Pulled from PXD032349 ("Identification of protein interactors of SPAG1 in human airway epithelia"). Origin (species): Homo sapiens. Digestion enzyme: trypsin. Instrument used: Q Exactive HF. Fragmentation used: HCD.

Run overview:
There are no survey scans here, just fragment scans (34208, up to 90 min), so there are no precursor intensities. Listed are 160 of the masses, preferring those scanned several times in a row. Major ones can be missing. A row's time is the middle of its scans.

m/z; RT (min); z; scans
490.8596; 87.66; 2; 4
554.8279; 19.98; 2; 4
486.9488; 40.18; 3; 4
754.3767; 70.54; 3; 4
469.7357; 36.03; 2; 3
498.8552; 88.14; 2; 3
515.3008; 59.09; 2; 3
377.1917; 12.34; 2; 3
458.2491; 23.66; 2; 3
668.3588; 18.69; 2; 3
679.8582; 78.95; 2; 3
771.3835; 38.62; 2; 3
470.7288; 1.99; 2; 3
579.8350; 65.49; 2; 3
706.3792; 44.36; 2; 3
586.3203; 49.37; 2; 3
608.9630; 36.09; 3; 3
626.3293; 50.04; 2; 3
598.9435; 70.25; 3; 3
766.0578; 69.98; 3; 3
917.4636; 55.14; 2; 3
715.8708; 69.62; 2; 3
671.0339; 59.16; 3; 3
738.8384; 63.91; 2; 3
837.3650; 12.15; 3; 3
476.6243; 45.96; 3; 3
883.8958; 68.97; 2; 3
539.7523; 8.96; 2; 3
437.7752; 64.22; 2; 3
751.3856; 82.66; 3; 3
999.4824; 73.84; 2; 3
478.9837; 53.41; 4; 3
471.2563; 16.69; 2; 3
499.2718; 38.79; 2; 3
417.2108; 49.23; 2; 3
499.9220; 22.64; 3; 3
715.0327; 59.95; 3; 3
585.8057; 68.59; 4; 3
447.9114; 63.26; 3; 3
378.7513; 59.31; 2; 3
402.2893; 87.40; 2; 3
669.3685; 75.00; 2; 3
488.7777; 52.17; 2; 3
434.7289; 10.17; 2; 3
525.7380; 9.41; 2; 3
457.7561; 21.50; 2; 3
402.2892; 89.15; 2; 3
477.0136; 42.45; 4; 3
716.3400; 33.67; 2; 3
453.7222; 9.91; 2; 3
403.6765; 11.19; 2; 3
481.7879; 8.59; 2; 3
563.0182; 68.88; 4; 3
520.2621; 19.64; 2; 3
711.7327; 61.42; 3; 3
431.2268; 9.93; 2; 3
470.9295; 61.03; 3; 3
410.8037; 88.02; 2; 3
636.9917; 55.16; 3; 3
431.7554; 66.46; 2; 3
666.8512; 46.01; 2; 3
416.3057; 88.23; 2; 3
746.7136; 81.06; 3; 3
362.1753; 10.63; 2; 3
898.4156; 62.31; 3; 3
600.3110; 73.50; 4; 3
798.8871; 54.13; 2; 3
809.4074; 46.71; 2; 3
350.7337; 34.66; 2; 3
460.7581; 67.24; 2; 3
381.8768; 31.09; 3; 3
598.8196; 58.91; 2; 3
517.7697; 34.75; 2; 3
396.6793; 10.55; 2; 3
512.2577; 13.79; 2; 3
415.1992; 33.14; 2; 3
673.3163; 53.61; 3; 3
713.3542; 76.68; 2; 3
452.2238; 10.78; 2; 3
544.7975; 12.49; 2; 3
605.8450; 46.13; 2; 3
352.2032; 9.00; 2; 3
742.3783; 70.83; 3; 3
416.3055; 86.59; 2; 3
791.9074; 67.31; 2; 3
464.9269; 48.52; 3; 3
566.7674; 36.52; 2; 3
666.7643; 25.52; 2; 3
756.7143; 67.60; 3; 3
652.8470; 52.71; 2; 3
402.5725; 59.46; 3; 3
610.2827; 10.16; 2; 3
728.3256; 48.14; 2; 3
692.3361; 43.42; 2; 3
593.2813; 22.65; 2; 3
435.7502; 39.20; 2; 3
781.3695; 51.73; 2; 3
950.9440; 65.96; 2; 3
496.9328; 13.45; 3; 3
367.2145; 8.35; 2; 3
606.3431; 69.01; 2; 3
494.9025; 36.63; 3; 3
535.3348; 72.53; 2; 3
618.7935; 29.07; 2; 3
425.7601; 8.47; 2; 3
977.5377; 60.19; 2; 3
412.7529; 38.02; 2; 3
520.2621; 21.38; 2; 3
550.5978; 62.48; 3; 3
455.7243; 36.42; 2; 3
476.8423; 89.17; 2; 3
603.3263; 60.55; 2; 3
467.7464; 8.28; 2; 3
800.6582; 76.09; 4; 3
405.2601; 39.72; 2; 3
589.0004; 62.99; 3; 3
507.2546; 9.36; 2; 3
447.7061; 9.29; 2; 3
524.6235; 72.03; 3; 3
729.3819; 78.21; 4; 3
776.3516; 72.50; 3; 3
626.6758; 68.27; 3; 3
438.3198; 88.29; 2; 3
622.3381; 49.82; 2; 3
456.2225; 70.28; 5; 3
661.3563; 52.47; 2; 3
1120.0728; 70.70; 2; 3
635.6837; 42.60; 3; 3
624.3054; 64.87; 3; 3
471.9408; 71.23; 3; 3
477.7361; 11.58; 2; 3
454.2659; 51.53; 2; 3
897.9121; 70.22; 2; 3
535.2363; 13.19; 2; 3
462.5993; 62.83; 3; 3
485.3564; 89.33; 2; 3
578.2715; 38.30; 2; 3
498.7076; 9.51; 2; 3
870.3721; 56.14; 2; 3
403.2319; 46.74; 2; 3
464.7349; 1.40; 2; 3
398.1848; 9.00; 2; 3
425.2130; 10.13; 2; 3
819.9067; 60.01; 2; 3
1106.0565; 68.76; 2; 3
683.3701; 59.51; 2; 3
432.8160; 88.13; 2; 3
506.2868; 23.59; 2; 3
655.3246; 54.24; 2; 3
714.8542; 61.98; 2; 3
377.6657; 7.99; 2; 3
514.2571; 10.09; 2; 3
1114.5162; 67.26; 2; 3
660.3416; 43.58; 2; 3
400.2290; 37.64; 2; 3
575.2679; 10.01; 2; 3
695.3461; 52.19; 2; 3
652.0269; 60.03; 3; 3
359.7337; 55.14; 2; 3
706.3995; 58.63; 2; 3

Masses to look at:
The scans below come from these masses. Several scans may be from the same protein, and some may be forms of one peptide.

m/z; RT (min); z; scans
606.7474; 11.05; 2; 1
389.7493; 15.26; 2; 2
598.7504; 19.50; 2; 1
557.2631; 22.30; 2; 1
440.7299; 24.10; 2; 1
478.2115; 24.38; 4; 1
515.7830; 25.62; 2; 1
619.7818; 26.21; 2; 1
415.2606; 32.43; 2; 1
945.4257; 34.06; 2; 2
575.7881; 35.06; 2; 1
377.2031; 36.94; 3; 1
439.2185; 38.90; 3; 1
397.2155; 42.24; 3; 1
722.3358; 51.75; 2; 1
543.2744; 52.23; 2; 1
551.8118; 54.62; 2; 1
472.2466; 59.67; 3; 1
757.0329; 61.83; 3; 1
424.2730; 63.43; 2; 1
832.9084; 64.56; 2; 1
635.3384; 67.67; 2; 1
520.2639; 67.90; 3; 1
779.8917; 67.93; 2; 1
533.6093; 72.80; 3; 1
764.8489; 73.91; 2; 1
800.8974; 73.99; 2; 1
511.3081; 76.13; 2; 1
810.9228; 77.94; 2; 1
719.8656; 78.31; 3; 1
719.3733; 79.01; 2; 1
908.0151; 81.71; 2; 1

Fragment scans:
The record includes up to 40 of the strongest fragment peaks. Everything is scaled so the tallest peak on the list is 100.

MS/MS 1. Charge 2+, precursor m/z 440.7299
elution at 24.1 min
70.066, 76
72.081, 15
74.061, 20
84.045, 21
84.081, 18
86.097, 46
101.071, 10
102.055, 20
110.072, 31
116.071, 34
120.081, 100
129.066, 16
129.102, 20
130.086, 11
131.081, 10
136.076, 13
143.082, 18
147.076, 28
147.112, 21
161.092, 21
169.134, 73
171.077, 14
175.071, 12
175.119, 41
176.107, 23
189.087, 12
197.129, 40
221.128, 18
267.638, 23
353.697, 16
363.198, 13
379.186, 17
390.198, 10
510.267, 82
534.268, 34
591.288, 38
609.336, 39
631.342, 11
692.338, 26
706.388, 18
ID: SSPVFTSR (0.99)
From: Keratin, type II cytoskeletal 7 (KRT7, P08729) (or a close relative)
Identified fragments: P immonium at 70.07; V immonium at 72.08; T immonium at 74.06; F immonium at 120.08; a2+ at 147.08; b2+ at 175.07; y1+ at 175.12; y6++ at 353.70; y3+ at 363.20; y4+ at 510.27; y5+ at 609.34; y6+ at 706.39

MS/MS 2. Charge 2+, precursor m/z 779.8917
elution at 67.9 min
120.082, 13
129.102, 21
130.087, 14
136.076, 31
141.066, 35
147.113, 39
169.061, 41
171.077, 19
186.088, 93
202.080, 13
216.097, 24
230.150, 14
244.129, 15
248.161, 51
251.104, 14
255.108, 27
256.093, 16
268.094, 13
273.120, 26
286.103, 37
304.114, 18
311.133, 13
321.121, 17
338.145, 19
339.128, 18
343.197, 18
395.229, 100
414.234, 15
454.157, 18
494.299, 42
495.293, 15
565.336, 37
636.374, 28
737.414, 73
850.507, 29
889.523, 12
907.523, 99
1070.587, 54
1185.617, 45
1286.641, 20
ID: ANSTDYGLTAAVFTK (0.99)
From: Retinaldehyde dehydrogenase 3 (ALDH1A3, P47895)
Identified fragments: F immonium at 120.08; y1-H2O+ at 129.10; y1-NH3+ at 130.09; Y immonium at 136.08; y1+ at 147.11; b2-NH3+ at 169.06; b2+ at 186.09; y2-H2O+ at 230.15; internal-TAA at 244.13; y2+ at 248.16; b3-H2O+ at 255.11; b3-NH3+ at 256.09; b3+ at 273.12; internal-STD-H2O at 286.10; internal-STD at 304.11; internal-GLTA at 343.20; y3+ at 395.23; y4+ at 494.30; y5+ at 565.34; y6+ at 636.37; y7+ at 737.41; y8+ at 850.51; y9-H2O+ at 889.52; y9+ at 907.52; y10+ at 1070.59; y11+ at 1185.62

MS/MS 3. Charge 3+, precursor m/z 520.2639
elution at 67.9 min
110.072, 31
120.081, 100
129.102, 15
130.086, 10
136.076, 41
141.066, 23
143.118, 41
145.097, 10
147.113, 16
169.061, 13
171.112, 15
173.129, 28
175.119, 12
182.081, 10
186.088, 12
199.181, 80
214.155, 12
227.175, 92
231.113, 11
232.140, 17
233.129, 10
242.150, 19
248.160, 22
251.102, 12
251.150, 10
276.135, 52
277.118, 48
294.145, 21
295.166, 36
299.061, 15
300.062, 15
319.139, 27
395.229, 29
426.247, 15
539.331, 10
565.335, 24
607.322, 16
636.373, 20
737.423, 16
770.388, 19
Same neutral mass as scan 2, at another charge and at about the same time. The peaks in common include scan 2's b2+, y1+, y2+, y3+, y5+, y6+ and y7+.
ID: ANSTDYGLTAAVFTK (0.99)
From: Retinaldehyde dehydrogenase 3 (ALDH1A3, P47895)
Identified fragments: F immonium at 120.08; y1-H2O+ at 129.10; y1-NH3+ at 130.09; Y immonium at 136.08; y1+ at 147.11; b2-NH3+ at 169.06; b2+ at 186.09; internal-AAV at 242.15; y2+ at 248.16; y3+ at 395.23; y5+ at 565.34; y6+ at 636.37; y7+ at 737.42

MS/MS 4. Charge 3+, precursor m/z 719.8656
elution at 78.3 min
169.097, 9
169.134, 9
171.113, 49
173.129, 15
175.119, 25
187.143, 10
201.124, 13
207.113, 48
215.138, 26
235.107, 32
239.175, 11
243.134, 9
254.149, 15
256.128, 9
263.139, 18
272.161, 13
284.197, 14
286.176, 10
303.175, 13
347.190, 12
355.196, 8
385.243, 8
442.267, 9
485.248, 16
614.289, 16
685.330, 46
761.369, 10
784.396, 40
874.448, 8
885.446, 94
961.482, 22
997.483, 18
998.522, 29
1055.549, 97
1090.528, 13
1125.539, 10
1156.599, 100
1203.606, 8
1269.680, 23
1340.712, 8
ID: unknown
Part of the spectrum fits: VALTGLTVAEYFR (2+), giving b2+ at 171.11; y1+ at 175.12; b3+ at 284.20; b4+ at 385.24; b5+ at 442.27; y3+ at 485.25; y4+ at 614.29; y5+ at 685.33; y6+ at 784.40; y7+ at 885.45; y9+ at 1055.55; y10+ at 1156.60; y11+ at 1269.68; y12+ at 1340.71

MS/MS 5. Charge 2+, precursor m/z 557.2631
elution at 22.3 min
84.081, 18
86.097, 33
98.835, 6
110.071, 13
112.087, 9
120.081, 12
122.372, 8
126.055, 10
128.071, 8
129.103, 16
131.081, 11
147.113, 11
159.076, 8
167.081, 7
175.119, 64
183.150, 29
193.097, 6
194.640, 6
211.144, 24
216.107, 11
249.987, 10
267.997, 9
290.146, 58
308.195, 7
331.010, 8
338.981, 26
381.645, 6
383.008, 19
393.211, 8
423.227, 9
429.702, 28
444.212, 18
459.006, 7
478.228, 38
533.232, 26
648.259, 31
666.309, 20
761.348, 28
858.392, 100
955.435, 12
ID: ASPPLDQDDR (0.99)
From: Tight junction protein 2 (TJP2, Q9UDY2)
Identified fragments: L/I immonium at 86.10; R-NH3 immonium at 112.09; a2+ at 131.08; b2+ at 159.08; y1+ at 175.12; internal-PL-CO at 183.15; internal-PL at 211.14; y2+ at 290.15; internal-PPL at 308.20; internal-PPLD at 423.23; y7++ at 429.70; y8++ at 478.23; y4+ at 533.23; y5+ at 648.26; internal-PPLDQD at 666.31; y6+ at 761.35; y7+ at 858.39

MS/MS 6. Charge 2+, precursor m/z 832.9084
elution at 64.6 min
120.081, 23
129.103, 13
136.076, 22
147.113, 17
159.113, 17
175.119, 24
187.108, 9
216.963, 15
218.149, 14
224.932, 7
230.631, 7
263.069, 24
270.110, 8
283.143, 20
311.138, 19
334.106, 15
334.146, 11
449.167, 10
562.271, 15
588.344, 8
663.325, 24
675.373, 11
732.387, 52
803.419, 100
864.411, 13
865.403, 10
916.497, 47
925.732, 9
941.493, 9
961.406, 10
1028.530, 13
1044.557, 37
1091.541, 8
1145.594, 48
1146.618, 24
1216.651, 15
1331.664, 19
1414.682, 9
ID: SVM[Oxidation]DATQIAGLNC[Carbamidomethyl]LR (0.99)
From: Heat shock 70 kDa protein 4 (HSPA4, P34932)
Identified fragments: a2+ at 159.11; y1+ at 175.12; b2+ at 187.11; internal-M[Oxidation]D at 263.07; internal-M[Oxidation]DA at 334.11; b3+ at 334.15; b4+ at 449.17; y4+ at 562.27; y5+ at 675.37; y6+ at 732.39; y7+ at 803.42; y8+ at 916.50; y9+ at 1044.56; y10+ at 1145.59; y11+ at 1216.65; y12+ at 1331.66

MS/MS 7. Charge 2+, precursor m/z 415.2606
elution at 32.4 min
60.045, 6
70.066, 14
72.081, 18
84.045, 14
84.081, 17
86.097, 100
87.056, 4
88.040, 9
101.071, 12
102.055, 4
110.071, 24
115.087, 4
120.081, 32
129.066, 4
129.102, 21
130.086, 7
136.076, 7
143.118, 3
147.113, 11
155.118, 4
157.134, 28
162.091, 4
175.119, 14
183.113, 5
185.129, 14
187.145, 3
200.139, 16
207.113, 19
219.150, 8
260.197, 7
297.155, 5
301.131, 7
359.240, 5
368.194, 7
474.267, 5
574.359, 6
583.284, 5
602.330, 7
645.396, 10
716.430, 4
ID: LAAGASVLK (0.95)
From: SH3 domain-binding protein 1 (SH3BP1, Q9Y3L3) (or a close relative)
Identified fragments: S immonium at 60.05; V immonium at 72.08; K-NH3 immonium at 84.08; L/I immonium at 86.10; internal-AG-CO at 101.07; internal-AG at 129.07; y1-H2O+ at 129.10; y1-NH3+ at 130.09; y1+ at 147.11; a2+ at 157.13; b2+ at 185.13; y2+ at 260.20; y6+ at 574.36; y7+ at 645.40; y8+ at 716.43

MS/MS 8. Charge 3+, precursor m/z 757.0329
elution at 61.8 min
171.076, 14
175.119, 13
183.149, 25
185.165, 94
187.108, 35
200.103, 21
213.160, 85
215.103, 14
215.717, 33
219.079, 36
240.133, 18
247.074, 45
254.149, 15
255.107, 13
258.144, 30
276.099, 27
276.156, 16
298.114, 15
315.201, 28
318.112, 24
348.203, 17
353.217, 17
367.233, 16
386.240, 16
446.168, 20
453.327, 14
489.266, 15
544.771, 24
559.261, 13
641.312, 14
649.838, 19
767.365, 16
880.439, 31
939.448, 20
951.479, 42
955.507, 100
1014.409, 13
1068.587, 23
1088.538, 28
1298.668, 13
ID: YHHC[Carbamidomethyl]RDVPLHALYDNVEK isolated at M+3 (0.90)
From: Asparagine synthetase [glutamine-hydrolyzing] (ASNS, P08243)
Identified fragments: y2-H2O+ at 258.14; y2+ at 276.16; internal-PLH at 348.20; y4+ at 489.27; y9++ at 544.77; y11++ at 649.84; y6+ at 767.37; y7+ at 880.44; y8+ at 951.48; y9+ at 1088.54; y11+ at 1298.67

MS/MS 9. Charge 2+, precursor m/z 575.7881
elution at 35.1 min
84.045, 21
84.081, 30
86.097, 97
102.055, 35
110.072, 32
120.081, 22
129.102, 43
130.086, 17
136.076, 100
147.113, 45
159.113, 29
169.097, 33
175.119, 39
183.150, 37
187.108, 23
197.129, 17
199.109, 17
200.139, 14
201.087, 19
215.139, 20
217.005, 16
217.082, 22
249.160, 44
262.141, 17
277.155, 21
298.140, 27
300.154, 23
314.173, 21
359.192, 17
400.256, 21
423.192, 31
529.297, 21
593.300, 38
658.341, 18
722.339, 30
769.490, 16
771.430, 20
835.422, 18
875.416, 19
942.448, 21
ID: VSELEAVM[Oxidation]EK (0.99)
From: Epidermal growth factor receptor kinase substrate 8-like protein 1 (EPS8L1, Q8TE68)
Identified fragments: E-H2O immonium at 84.05; K-NH3 immonium at 84.08; L/I immonium at 86.10; E immonium at 102.06; y1-H2O+ at 129.10; y1-NH3+ at 130.09; y1+ at 147.11; a2+ at 159.11; b2-H2O+ at 169.10; b2+ at 187.11; b3-H2O+ at 298.14; internal-EAV at 300.15; internal-LEA at 314.17; y3-CH4SO+ at 359.19; y3+ at 423.19; y5-CH4SO+ at 529.30; y5+ at 593.30; y6-CH4SO+ at 658.34; y6+ at 722.34; y7-CH4SO+ at 771.43; y7+ at 835.42; b8+ at 875.42

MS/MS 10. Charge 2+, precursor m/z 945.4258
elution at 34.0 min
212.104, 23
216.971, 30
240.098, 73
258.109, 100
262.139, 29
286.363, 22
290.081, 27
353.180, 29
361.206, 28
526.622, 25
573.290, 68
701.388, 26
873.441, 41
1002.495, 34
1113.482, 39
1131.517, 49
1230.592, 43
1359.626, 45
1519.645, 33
ID: EQIC[Carbamidomethyl]EVEEGDKPDVDK (0.99)
From: Retinaldehyde dehydrogenase 3 (ALDH1A3, P47895)
Identified fragments: b2-H2O+ at 240.10; b2+ at 258.11; y2+ at 262.14; internal-C[Carbamidomethyl]E at 290.08; b3-H2O+ at 353.18; y3+ at 361.21; y5+ at 573.29; y6+ at 701.39; y8+ at 873.44; y10+ at 1131.52; y11+ at 1230.59; y12+ at 1359.63; y13+ at 1519.65

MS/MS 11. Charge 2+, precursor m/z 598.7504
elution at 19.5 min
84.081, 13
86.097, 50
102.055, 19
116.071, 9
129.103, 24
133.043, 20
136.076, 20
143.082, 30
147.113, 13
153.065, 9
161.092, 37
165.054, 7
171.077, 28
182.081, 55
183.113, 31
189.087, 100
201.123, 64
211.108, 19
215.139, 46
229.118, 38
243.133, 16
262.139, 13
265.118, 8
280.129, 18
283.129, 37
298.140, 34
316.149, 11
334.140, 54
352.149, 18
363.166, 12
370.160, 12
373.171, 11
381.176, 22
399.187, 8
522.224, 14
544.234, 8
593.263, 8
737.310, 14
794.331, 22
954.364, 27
ID: LEC[Carbamidomethyl]GGSAMEDK (0.99)
From: Retinaldehyde dehydrogenase 3 (ALDH1A3, P47895)
Identified fragments: K-NH3 immonium at 84.08; L/I immonium at 86.10; E immonium at 102.06; y1-H2O+ at 129.10; C(cam) immonium at 133.04; y1+ at 147.11; a2+ at 215.14; b2+ at 243.13; y2+ at 262.14; y3-H2O+ at 373.17; y4+ at 522.22; y5+ at 593.26; y7+ at 737.31; y8+ at 794.33; y9+ at 954.36

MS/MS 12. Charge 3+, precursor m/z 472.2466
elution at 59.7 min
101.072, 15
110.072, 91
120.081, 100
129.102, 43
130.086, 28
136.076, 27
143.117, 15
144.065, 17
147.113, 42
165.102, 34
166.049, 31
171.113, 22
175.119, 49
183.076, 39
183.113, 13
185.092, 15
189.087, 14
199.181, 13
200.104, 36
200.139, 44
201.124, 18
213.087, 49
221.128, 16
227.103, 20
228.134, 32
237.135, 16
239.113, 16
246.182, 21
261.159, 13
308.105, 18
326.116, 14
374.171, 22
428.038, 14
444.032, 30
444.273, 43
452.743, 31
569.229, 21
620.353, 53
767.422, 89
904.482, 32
ID: AQPDVHFFQGLR (0.90)
From: Epidermal growth factor receptor kinase substrate 8-like protein 1 (EPS8L1, Q8TE68)
Identified fragments: Q immonium at 101.07; H immonium at 110.07; F immonium at 120.08; internal-GL-CO at 143.12; internal-GL at 171.11; y1+ at 175.12; b2-NH3+ at 183.08; internal-PD-CO at 185.09; b2+ at 200.10; internal-PD at 213.09; internal-VH at 237.14; y7++ at 452.74; y5+ at 620.35; y6+ at 767.42; y7+ at 904.48

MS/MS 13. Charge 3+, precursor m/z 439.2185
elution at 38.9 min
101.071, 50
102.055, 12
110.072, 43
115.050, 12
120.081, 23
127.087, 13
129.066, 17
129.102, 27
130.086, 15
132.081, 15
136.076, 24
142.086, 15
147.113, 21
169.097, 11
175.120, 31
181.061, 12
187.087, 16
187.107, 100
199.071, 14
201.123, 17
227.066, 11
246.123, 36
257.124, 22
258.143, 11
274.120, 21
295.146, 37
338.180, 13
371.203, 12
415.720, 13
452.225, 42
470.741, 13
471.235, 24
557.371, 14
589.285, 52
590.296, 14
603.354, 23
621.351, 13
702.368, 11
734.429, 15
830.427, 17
ID: EDIQGALHNYR (0.99)
From: Epidermal growth factor receptor kinase substrate 8-like protein 1 (EPS8L1, Q8TE68)
Identified fragments: Q immonium at 101.07; a1+ at 102.06; H immonium at 110.07; Y immonium at 136.08; y1+ at 175.12; b2-H2O+ at 227.07; internal-QGA at 257.12; y4++ at 295.15; y2+ at 338.18; y7++ at 415.72; y3+ at 452.23; y8-NH3++ at 471.24; y4+ at 589.29; y5+ at 702.37; y7+ at 830.43

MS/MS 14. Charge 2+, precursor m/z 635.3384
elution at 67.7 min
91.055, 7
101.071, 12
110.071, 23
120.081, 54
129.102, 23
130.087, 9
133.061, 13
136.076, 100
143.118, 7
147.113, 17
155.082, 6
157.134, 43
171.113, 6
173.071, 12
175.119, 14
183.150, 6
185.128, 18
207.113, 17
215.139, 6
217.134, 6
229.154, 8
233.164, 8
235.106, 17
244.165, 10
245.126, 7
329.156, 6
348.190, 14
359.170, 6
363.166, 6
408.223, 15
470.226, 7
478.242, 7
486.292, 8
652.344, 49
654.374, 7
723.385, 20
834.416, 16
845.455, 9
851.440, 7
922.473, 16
ID: ALYAQAPFGGFK (0.99)
From: Retinaldehyde dehydrogenase 3 (ALDH1A3, P47895)
Identified fragments: Q immonium at 101.07; F immonium at 120.08; y1-H2O+ at 129.10; y1-NH3+ at 130.09; Y immonium at 136.08; y1+ at 147.11; a2+ at 157.13; b2+ at 185.13; internal-YA-CO at 207.11; internal-PF-CO at 217.13; internal-YA at 235.11; internal-PF at 245.13; b3+ at 348.19; internal-PFGG at 359.17; internal-YAQ at 363.17; y4+ at 408.22; y6+ at 652.34; y7+ at 723.39; y8-NH3+ at 834.42; y8+ at 851.44; y9+ at 922.47

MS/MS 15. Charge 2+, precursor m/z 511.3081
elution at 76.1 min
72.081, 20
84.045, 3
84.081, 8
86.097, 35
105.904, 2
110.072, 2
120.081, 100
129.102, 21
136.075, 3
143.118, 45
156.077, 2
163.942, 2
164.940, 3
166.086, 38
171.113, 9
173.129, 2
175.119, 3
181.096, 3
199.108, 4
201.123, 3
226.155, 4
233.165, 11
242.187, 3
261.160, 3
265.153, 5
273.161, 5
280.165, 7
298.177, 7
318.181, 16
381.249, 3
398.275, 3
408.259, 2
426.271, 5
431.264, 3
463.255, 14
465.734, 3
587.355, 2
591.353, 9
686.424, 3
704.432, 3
ID: GLFIKPTVF (0.99)
From: Retinaldehyde dehydrogenase 3 (ALDH1A3, P47895)
Identified fragments: V immonium at 72.08; K-NH3 immonium at 84.08; L/I immonium at 86.10; F immonium at 120.08; a2+ at 143.12; y1+ at 166.09; b2+ at 171.11; internal-TV-CO at 173.13; internal-PT-H2O at 181.10; internal-PT at 199.11; internal-TV at 201.12; internal-KP at 226.16; internal-LF-CO at 233.17; internal-IK at 242.19; internal-LF at 261.16; y2+ at 265.15; internal-PTV-H2O at 280.17; internal-PTV at 298.18; b3+ at 318.18; internal-KPTV at 426.27; b4+ at 431.26; y4+ at 463.26; y5+ at 591.35; y6-H2O+ at 686.42; y6+ at 704.43

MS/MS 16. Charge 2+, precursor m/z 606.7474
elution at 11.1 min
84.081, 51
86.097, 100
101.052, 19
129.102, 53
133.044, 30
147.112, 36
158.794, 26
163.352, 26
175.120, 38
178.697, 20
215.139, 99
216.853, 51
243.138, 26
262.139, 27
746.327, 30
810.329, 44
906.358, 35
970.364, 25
Against scan 11, this peptide measures about 15.99 Da heavier. The peaks in common include scan 11's b2+, y1+ and y2+. Moved by the same mass: that scan's y8+ to 810.33, y9+ to 970.36.
ID: LEC[Carbamidomethyl]GGSAM[Oxidation]EDK (0.90)
From: Retinaldehyde dehydrogenase 3 (ALDH1A3, P47895)
Identified fragments: K-NH3 immonium at 84.08; L/I immonium at 86.10; y1-H2O+ at 129.10; C(cam) immonium at 133.04; y1+ at 147.11; a2+ at 215.14; b2+ at 243.14; y2+ at 262.14; y8-CH4SO+ at 746.33; y8+ at 810.33; y9-CH4SO+ at 906.36; y9+ at 970.36

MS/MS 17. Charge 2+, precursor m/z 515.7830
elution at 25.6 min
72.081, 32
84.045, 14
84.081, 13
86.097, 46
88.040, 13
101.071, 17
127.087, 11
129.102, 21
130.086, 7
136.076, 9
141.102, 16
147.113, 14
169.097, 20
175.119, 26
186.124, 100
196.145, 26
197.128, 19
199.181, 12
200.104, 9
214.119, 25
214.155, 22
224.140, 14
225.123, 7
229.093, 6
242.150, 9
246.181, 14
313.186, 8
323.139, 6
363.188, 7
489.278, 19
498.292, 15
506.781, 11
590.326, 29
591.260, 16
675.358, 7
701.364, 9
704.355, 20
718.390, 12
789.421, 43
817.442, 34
ID: QLAQTGSLGR (0.90)
From: SH3 domain-binding protein 1 (SH3BP1, Q9Y3L3)
Identified fragments: Q-NH3 immonium at 84.05; L/I immonium at 86.10; a1+ at 101.07; y1+ at 175.12; a2+ at 214.16; b2-H2O+ at 224.14; b2-NH3+ at 225.12; b2+ at 242.15; b3+ at 313.19; y5+ at 489.28; precursor-H2O++ at 506.78; y6+ at 590.33; y7-NH3+ at 701.36; y7+ at 718.39; y8+ at 789.42

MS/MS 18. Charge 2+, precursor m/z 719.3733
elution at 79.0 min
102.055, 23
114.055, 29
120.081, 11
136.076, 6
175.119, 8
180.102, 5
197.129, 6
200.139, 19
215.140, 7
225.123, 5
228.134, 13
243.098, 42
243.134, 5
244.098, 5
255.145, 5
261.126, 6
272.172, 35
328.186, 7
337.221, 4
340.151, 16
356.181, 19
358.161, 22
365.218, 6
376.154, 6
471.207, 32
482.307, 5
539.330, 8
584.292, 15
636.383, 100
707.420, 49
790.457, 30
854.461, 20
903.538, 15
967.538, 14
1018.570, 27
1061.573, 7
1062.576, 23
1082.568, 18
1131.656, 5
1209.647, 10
ID: [Acetyl]-AELDLM[Oxidation]APGPLPR (0.99)
From: Tripartite motif-containing protein 16 (TRIM16, O95361)
Identified fragments: E immonium at 102.06; b1+ at 114.06; y1+ at 175.12; internal-EL-CO at 215.14; internal-EL-H2O at 225.12; b2+ at 243.10; internal-EL at 243.13; y2-NH3+ at 255.15; internal-LM[Oxidation] at 261.13; y2+ at 272.17; a3+ at 328.19; internal-ELD-H2O at 340.15; b3+ at 356.18; internal-ELD at 358.16; internal-PGPL at 365.22; internal-DLM[Oxidation] at 376.15; b4+ at 471.21; y4+ at 482.31; y5+ at 539.33; b5+ at 584.29; y6+ at 636.38; y7+ at 707.42; y8-CH4SO+ at 790.46; y8+ at 854.46; y9-CH4SO+ at 903.54; y9+ at 967.54; y10-CH4SO+ at 1018.57; y10+ at 1082.57; y11-CH4SO+ at 1131.66

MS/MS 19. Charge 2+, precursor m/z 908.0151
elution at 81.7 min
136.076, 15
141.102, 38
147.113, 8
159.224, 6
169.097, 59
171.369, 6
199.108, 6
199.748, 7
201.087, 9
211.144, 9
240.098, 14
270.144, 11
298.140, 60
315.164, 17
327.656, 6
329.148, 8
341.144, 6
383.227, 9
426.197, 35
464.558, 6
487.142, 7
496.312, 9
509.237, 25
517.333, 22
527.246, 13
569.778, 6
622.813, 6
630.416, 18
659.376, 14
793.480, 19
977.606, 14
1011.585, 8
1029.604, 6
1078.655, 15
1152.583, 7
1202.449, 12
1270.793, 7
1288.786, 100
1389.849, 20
ID: PAEQTPLTALYLGSLIK (0.99)
From: Retinaldehyde dehydrogenase 3 (ALDH1A3, P47895)
Identified fragments: Y immonium at 136.08; a2+ at 141.10; y1+ at 147.11; b2+ at 169.10; internal-TP at 199.11; internal-AE at 201.09; internal-PL at 211.14; a3+ at 270.14; b3+ at 298.14; internal-AEQ at 329.15; internal-PLTA at 383.23; b4+ at 426.20; internal-PLTAL at 496.31; b5-H2O+ at 509.24; y5+ at 517.33; b5+ at 527.25; y6+ at 630.42; internal-PLTALY at 659.38; y7+ at 793.48; y9+ at 977.61; y10+ at 1078.66; y12-H2O+ at 1270.79; y12+ at 1288.79; y13+ at 1389.85

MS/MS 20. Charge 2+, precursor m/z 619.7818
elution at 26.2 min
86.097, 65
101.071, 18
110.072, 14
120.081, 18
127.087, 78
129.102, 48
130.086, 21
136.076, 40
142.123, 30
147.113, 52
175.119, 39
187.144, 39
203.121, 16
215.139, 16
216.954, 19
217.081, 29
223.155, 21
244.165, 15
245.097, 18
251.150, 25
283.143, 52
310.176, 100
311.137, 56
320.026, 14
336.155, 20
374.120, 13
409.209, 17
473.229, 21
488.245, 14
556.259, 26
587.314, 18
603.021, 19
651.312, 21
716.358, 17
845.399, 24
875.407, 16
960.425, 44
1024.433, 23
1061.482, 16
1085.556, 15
ID: LTDEEVEM[Oxidation]TR (0.90)
From: Mitochondrial-processing peptidase subunit alpha (PMPCA, Q10713)
Identified fragments: L/I immonium at 86.10; y1+ at 175.12; a2+ at 187.14; b2+ at 215.14; y4-CH4SO+ at 488.25; y5-CH4SO+ at 587.31; y5+ at 651.31; y6-CH4SO+ at 716.36; y7-CH4SO+ at 845.40; y8-CH4SO+ at 960.43; y8+ at 1024.43

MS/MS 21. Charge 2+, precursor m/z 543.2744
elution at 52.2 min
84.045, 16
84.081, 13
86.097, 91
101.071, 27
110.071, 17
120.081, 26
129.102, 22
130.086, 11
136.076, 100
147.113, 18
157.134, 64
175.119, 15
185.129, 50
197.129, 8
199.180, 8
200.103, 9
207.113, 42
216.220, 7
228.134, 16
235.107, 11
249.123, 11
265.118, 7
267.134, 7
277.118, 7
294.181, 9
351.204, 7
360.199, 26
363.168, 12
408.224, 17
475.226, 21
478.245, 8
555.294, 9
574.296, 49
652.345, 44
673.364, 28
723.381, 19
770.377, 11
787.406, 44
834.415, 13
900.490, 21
Against scan 14, this peptide measures about 184.13 Da lighter. Shared peaks include scan 14's y1+, y4+, y6+ and y7+.
ID: YAQAPFGGFK (0.99)
From: Retinaldehyde dehydrogenase 3 (ALDH1A3, P47895)
Identified fragments: Q-NH3 immonium at 84.05; K-NH3 immonium at 84.08; Q immonium at 101.07; F immonium at 120.08; y1-H2O+ at 129.10; y1-NH3+ at 130.09; Y immonium at 136.08; y1+ at 147.11; a2+ at 207.11; b2+ at 235.11; y2+ at 294.18; y3+ at 351.20; b3+ at 363.17; y4+ at 408.22; y5+ at 555.29; y6+ at 652.35; y7+ at 723.38; y8-NH3+ at 834.42

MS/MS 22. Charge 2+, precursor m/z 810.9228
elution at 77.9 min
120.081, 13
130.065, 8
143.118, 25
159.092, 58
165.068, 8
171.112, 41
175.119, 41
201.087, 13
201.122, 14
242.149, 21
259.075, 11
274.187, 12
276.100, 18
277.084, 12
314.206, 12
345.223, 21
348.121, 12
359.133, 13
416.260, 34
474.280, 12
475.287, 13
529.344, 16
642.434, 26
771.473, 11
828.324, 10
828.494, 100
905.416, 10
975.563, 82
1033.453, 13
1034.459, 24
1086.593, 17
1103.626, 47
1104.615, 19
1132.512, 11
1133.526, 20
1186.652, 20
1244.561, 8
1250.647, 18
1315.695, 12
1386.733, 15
ID: AVAEM[Oxidation]QFGELLAAVR (0.99)
From: Tripartite motif-containing protein 16 (TRIM16, O95361)
Identified fragments: F immonium at 120.08; a2+ at 143.12; b2+ at 171.11; y1+ at 175.12; internal-AE at 201.09; b3+ at 242.15; internal-EM[Oxidation]-H2O at 259.08; y2+ at 274.19; internal-M[Oxidation]Q at 276.10; internal-EM[Oxidation] at 277.08; y3+ at 345.22; internal-AEM[Oxidation] at 348.12; y4+ at 416.26; y5+ at 529.34; y6+ at 642.43; y7+ at 771.47; y8+ at 828.49; y9+ at 975.56; y10-NH3+ at 1086.59; y10+ at 1103.63; y11-CH4SO+ at 1186.65; y11+ at 1250.65; y12-CH4SO+ at 1315.70; y13-CH4SO+ at 1386.73

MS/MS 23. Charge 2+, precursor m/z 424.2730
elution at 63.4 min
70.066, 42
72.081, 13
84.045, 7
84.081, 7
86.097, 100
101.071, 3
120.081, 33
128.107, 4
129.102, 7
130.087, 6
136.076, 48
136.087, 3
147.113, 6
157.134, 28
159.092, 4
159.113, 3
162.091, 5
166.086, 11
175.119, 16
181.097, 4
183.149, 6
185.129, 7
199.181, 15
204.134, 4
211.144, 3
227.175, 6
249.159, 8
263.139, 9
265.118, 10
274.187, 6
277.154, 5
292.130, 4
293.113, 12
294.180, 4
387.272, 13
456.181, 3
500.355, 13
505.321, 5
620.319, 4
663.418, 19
ID: ALYLLVR (0.99)
From: Antigen peptide transporter 2 (TAP2, Q03519)
Identified fragments: V immonium at 72.08; L/I immonium at 86.10; Y immonium at 136.08; a2+ at 157.13; y1+ at 175.12; b2+ at 185.13; internal-LL-CO at 199.18; internal-LL at 227.18; internal-LY-CO at 249.16; y2+ at 274.19; internal-LY at 277.15; y3+ at 387.27; y4+ at 500.36; y5+ at 663.42

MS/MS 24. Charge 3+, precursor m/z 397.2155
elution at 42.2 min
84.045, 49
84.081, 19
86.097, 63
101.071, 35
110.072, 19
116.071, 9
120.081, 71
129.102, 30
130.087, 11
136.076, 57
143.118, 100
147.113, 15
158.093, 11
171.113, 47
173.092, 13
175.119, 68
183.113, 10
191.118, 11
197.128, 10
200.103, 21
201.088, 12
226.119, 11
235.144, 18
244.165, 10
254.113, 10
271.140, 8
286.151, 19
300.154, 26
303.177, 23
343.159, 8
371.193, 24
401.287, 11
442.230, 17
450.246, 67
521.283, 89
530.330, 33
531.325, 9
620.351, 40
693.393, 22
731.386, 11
ID: AVEAAQVAFQR (0.99)
From: Retinaldehyde dehydrogenase 3 (ALDH1A3, P47895)
Identified fragments: E-H2O immonium at 84.05; Q immonium at 101.07; F immonium at 120.08; a2+ at 143.12; y1-NH3+ at 158.09; b2+ at 171.11; internal-EA-CO at 173.09; y1+ at 175.12; internal-AQ at 200.10; internal-EA at 201.09; internal-AAQ at 271.14; y2-NH3+ at 286.15; b3+ at 300.15; y2+ at 303.18; b4+ at 371.19; b5+ at 442.23; y3+ at 450.25; y4+ at 521.28; y5+ at 620.35; y6-NH3+ at 731.39

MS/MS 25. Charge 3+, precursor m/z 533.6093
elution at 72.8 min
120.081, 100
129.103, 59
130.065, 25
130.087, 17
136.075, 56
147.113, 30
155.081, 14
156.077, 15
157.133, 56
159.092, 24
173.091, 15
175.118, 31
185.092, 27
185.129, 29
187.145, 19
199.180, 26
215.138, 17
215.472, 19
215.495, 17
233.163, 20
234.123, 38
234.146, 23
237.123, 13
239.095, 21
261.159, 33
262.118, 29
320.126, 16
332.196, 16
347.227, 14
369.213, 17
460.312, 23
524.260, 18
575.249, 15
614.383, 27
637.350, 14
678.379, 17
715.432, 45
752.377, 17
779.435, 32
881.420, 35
ID: NFTTEQVTAM[Oxidation]LLSK (0.99)
From: Heat shock 70 kDa protein 4 (HSPA4, P34932)
Identified fragments: F immonium at 120.08; y1-H2O+ at 129.10; y1-NH3+ at 130.09; y1+ at 147.11; a2+ at 234.12; y2+ at 234.15; b2+ at 262.12; internal-TAM[Oxidation] at 320.13; y3+ at 347.23; y4+ at 460.31; b5-H2O+ at 575.25; y6-CH4SO+ at 614.38; y6+ at 678.38; y7-CH4SO+ at 715.43; y7+ at 779.44

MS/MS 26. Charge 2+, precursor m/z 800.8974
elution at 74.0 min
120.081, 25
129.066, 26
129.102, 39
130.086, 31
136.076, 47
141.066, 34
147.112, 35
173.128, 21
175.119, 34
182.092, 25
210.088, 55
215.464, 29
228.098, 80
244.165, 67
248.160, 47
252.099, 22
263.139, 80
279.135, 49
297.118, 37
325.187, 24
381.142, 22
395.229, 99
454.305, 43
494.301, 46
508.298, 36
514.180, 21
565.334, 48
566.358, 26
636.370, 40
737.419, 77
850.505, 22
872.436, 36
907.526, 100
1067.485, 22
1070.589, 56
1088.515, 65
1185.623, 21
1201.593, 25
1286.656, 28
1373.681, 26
Compared with scan 3, this peptide measures about 42.01 Da heavier. The peaks in common include that scan's y1+, y2+, y3+, y5+, y6+ and y7+. Moved by the same mass: that scan's b2+ to 228.10.
ID: [Acetyl]-ANSTDYGLTAAVFTK (0.75)
From: Retinaldehyde dehydrogenase 3 (ALDH1A3, P47895), if the peptide is right
Identified fragments: F immonium at 120.08; y1-H2O+ at 129.10; y1-NH3+ at 130.09; Y immonium at 136.08; y1+ at 147.11; b2-H2O+ at 210.09; b2+ at 228.10; y2+ at 248.16; b3-H2O+ at 297.12; y3+ at 395.23; y4+ at 494.30; b5-NH3+ at 514.18; y5+ at 565.33; y6+ at 636.37; y7+ at 737.42; y8+ at 850.51; y9+ at 907.53; y10+ at 1070.59; y11+ at 1185.62; y12+ at 1286.66; y13+ at 1373.68

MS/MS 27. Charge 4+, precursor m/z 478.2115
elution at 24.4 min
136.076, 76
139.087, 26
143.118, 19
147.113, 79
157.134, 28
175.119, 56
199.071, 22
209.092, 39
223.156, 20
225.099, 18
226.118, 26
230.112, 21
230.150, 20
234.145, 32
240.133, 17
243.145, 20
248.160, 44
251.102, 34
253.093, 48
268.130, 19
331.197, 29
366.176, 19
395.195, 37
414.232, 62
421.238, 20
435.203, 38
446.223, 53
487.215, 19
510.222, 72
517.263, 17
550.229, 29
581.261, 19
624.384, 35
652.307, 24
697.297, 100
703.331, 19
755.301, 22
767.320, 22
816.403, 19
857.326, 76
ID: NKEDQYDHLDAADM[Oxidation]TK (0.99)
From: Heat shock 70 kDa protein 4 (HSPA4, P34932)
Identified fragments: Y immonium at 136.08; y1+ at 147.11; b2-NH3+ at 226.12; y2-H2O+ at 230.15; b2+ at 243.15; y2+ at 248.16; y3-CH4SO+ at 331.20; internal-DHL at 366.18; y3+ at 395.20; y4-CH4SO+ at 446.22; b4+ at 487.22; y4+ at 510.22; y5-CH4SO+ at 517.26; y5+ at 581.26; y7+ at 767.32; y8-CH4SO+ at 816.40

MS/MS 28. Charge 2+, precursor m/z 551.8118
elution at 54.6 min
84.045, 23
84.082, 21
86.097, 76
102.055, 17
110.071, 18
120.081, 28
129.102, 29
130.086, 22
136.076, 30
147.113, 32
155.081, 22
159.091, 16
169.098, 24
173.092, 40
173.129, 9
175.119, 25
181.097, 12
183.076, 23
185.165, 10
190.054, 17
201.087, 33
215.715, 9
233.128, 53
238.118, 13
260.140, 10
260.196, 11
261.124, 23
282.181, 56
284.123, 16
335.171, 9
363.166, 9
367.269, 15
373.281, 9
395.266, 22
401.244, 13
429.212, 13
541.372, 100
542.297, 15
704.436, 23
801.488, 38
ID: EATPYPALIK (0.99)
From: Insulin-degrading enzyme (IDE, P14735)
Identified fragments: E-H2O immonium at 84.05; K-NH3 immonium at 84.08; L/I immonium at 86.10; a1+ at 102.06; y1-H2O+ at 129.10; y1-NH3+ at 130.09; Y immonium at 136.08; y1+ at 147.11; internal-PA at 169.10; a2+ at 173.09; b2-H2O+ at 183.08; b2+ at 201.09; internal-PY-CO at 233.13; y2+ at 260.20; internal-PY at 261.12; internal-PAL at 282.18; b3-H2O+ at 284.12; y3+ at 373.28; internal-PALI at 395.27; y7++ at 401.24; internal-PYPA at 429.21; y5+ at 541.37; internal-PYPAL at 542.30; y6+ at 704.44; y7+ at 801.49

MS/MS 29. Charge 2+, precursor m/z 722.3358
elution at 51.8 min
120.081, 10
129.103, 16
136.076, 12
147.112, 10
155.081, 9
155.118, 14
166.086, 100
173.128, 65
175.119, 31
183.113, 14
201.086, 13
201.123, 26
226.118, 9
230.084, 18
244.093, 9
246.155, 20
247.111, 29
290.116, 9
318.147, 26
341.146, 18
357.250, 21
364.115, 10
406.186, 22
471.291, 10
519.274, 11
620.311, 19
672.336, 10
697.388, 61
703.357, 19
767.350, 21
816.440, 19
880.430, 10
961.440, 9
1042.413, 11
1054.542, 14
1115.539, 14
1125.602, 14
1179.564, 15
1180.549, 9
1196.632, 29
ID: TVTDM[Oxidation]LM[Oxidation]TIC[Carbamidomethyl]AR (0.99)
From: Talin-1 (TLN1, Q9Y490)
Identified fragments: a2+ at 173.13; y1+ at 175.12; b2-H2O+ at 183.11; b2+ at 201.12; y2+ at 246.16; internal-TDM[Oxidation] at 364.12; y3+ at 406.19; y4+ at 519.27; y5+ at 620.31; y6-CH4SO+ at 703.36; y6+ at 767.35; y7-CH4SO+ at 816.44; y7+ at 880.43
Likely co-fragmented peptide: VM[Oxidation]AAENIPENPLK (2+), giving y1+ at 147.11; b2+ at 247.11; b3+ at 318.15; y3+ at 357.25; y4+ at 471.29; y6+ at 697.39

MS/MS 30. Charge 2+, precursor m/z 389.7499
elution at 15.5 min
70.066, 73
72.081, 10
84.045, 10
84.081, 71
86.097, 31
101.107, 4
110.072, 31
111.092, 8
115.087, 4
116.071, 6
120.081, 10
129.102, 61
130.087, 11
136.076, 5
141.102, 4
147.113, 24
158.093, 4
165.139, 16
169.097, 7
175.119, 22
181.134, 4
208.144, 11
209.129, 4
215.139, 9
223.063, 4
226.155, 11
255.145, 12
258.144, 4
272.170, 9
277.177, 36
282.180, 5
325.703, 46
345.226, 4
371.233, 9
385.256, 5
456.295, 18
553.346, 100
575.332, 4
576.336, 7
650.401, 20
ID: KPPALPR (0.99)
From: Retinaldehyde dehydrogenase 3 (ALDH1A3, P47895)
Identified fragments: P immonium at 70.07; K-NH3 immonium at 84.08; L/I immonium at 86.10; a1+ at 101.11; internal-PA-CO at 141.10; y1-NH3+ at 158.09; internal-PA at 169.10; y1+ at 175.12; b2-H2O+ at 208.14; b2-NH3+ at 209.13; b2+ at 226.16; y2-NH3+ at 255.15; y2+ at 272.17; y5++ at 277.18; internal-PAL at 282.18; y6++ at 325.70; y3+ at 385.26; y4+ at 456.30; y5+ at 553.35; y6+ at 650.40

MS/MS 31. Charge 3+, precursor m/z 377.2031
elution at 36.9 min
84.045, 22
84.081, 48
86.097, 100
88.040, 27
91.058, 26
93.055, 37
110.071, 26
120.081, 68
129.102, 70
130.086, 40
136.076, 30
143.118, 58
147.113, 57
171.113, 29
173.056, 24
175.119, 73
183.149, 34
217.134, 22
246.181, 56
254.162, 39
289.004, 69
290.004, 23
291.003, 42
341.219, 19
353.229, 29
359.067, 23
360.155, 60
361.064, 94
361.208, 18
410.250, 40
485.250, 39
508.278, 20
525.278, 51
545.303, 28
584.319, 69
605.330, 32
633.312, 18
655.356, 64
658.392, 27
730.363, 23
ID: RPVGDPFDVK (0.90)
From: Retinaldehyde dehydrogenase 3 (ALDH1A3, P47895)
Identified fragments: K-NH3 immonium at 84.08; D immonium at 88.04; F immonium at 120.08; y1-H2O+ at 129.10; y1-NH3+ at 130.09; y1+ at 147.11; y2+ at 246.18; b2+ at 254.16; b3+ at 353.23; internal-DPF at 360.16; y3+ at 361.21; b4+ at 410.25; y4+ at 508.28; b5+ at 525.28; y5+ at 605.33

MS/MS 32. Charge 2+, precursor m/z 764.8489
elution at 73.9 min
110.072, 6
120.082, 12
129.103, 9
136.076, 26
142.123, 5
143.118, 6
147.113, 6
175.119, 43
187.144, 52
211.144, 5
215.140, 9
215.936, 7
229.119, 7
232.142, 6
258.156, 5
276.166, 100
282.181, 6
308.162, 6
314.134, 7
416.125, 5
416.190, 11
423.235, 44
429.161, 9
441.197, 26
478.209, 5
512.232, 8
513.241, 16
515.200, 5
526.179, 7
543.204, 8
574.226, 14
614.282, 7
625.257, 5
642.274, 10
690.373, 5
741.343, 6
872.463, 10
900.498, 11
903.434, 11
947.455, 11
ID: unknown

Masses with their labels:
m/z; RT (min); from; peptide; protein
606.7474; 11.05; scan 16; LEC[Carbamidomethyl]GGSAM[Oxidation]EDK; ALDH1A3
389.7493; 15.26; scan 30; KPPALPR; ALDH1A3
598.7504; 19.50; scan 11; LEC[Carbamidomethyl]GGSAMEDK; ALDH1A3
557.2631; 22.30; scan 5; ASPPLDQDDR; TJP2
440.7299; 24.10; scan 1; SSPVFTSR; KRT7 (or a close relative)
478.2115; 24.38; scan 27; NKEDQYDHLDAADM[Oxidation]TK; HSPA4
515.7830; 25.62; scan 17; QLAQTGSLGR; SH3BP1
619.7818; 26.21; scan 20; LTDEEVEM[Oxidation]TR; PMPCA
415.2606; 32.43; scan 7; LAAGASVLK; SH3BP1 (or a close relative)
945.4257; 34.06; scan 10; EQIC[Carbamidomethyl]EVEEGDKPDVDK; ALDH1A3
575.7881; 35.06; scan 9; VSELEAVM[Oxidation]EK; EPS8L1
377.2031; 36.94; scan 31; RPVGDPFDVK; ALDH1A3
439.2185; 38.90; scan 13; EDIQGALHNYR; EPS8L1
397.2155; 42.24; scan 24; AVEAAQVAFQR; ALDH1A3
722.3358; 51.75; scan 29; TVTDM[Oxidation]LM[Oxidation]TIC[Carbamidomethyl]AR; TLN1
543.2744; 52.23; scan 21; YAQAPFGGFK; ALDH1A3
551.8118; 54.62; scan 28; EATPYPALIK; IDE
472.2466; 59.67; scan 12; AQPDVHFFQGLR; EPS8L1
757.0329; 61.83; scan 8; YHHC[Carbamidomethyl]RDVPLHALYDNVEK isolated at M+3; ASNS
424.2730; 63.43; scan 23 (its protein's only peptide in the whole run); ALYLLVR; TAP2 (rests on one peptide)
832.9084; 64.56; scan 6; SVM[Oxidation]DATQIAGLNC[Carbamidomethyl]LR; HSPA4
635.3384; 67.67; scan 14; ALYAQAPFGGFK; ALDH1A3
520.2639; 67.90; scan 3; ANSTDYGLTAAVFTK; ALDH1A3
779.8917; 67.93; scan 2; ANSTDYGLTAAVFTK; ALDH1A3
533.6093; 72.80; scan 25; NFTTEQVTAM[Oxidation]LLSK; HSPA4
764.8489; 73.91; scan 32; unassigned; -
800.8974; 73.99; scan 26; [Acetyl]-ANSTDYGLTAAVFTK (uncertain); ALDH1A3, if the peptide is right
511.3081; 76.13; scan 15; GLFIKPTVF; ALDH1A3
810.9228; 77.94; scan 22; AVAEM[Oxidation]QFGELLAAVR; TRIM16
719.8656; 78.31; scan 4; unassigned; -
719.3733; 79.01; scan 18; [Acetyl]-AELDLM[Oxidation]APGPLPR; TRIM16
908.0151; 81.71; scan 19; PAEQTPLTALYLGSLIK; ALDH1A3

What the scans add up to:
- Scans 2, 3, 10, 11, 14, 15, 16, 19, 21, 24, 30 and 31: 10 peptides of Retinaldehyde dehydrogenase 3 (ALDH1A3, P47895). These scans cover residues 16-22, 58-84, 205-221, 341-350, 379-398, 432-446 and 470-481 of its 512 residues. Scan 26 may belong here too.
- Scans 6, 25 and 27: 3 peptides of Heat shock 70 kDa protein 4 (HSPA4, P34932). These scans cover residues 111-124, 155-169 and 718-733 of its 840 residues.
- Scans 7 and 17: 2 peptides of SH3 domain-binding protein 1 (SH3BP1, Q9Y3L3). These scans cover residues 11-20 and 313-321 of its 701 residues. 1 of the peptides could also come from a close relative.
- Scans 9, 12 and 13: 3 peptides of Epidermal growth factor receptor kinase substrate 8-like protein 1 (EPS8L1, Q8TE68). These scans cover residues 130-141, 149-159 and 700-709 of its 723 residues.
- Scans 18 and 22: 2 peptides of Tripartite motif-containing protein 16 (TRIM16, O95361). These scans cover residues 2-14 and 213-227 of its 564 residues.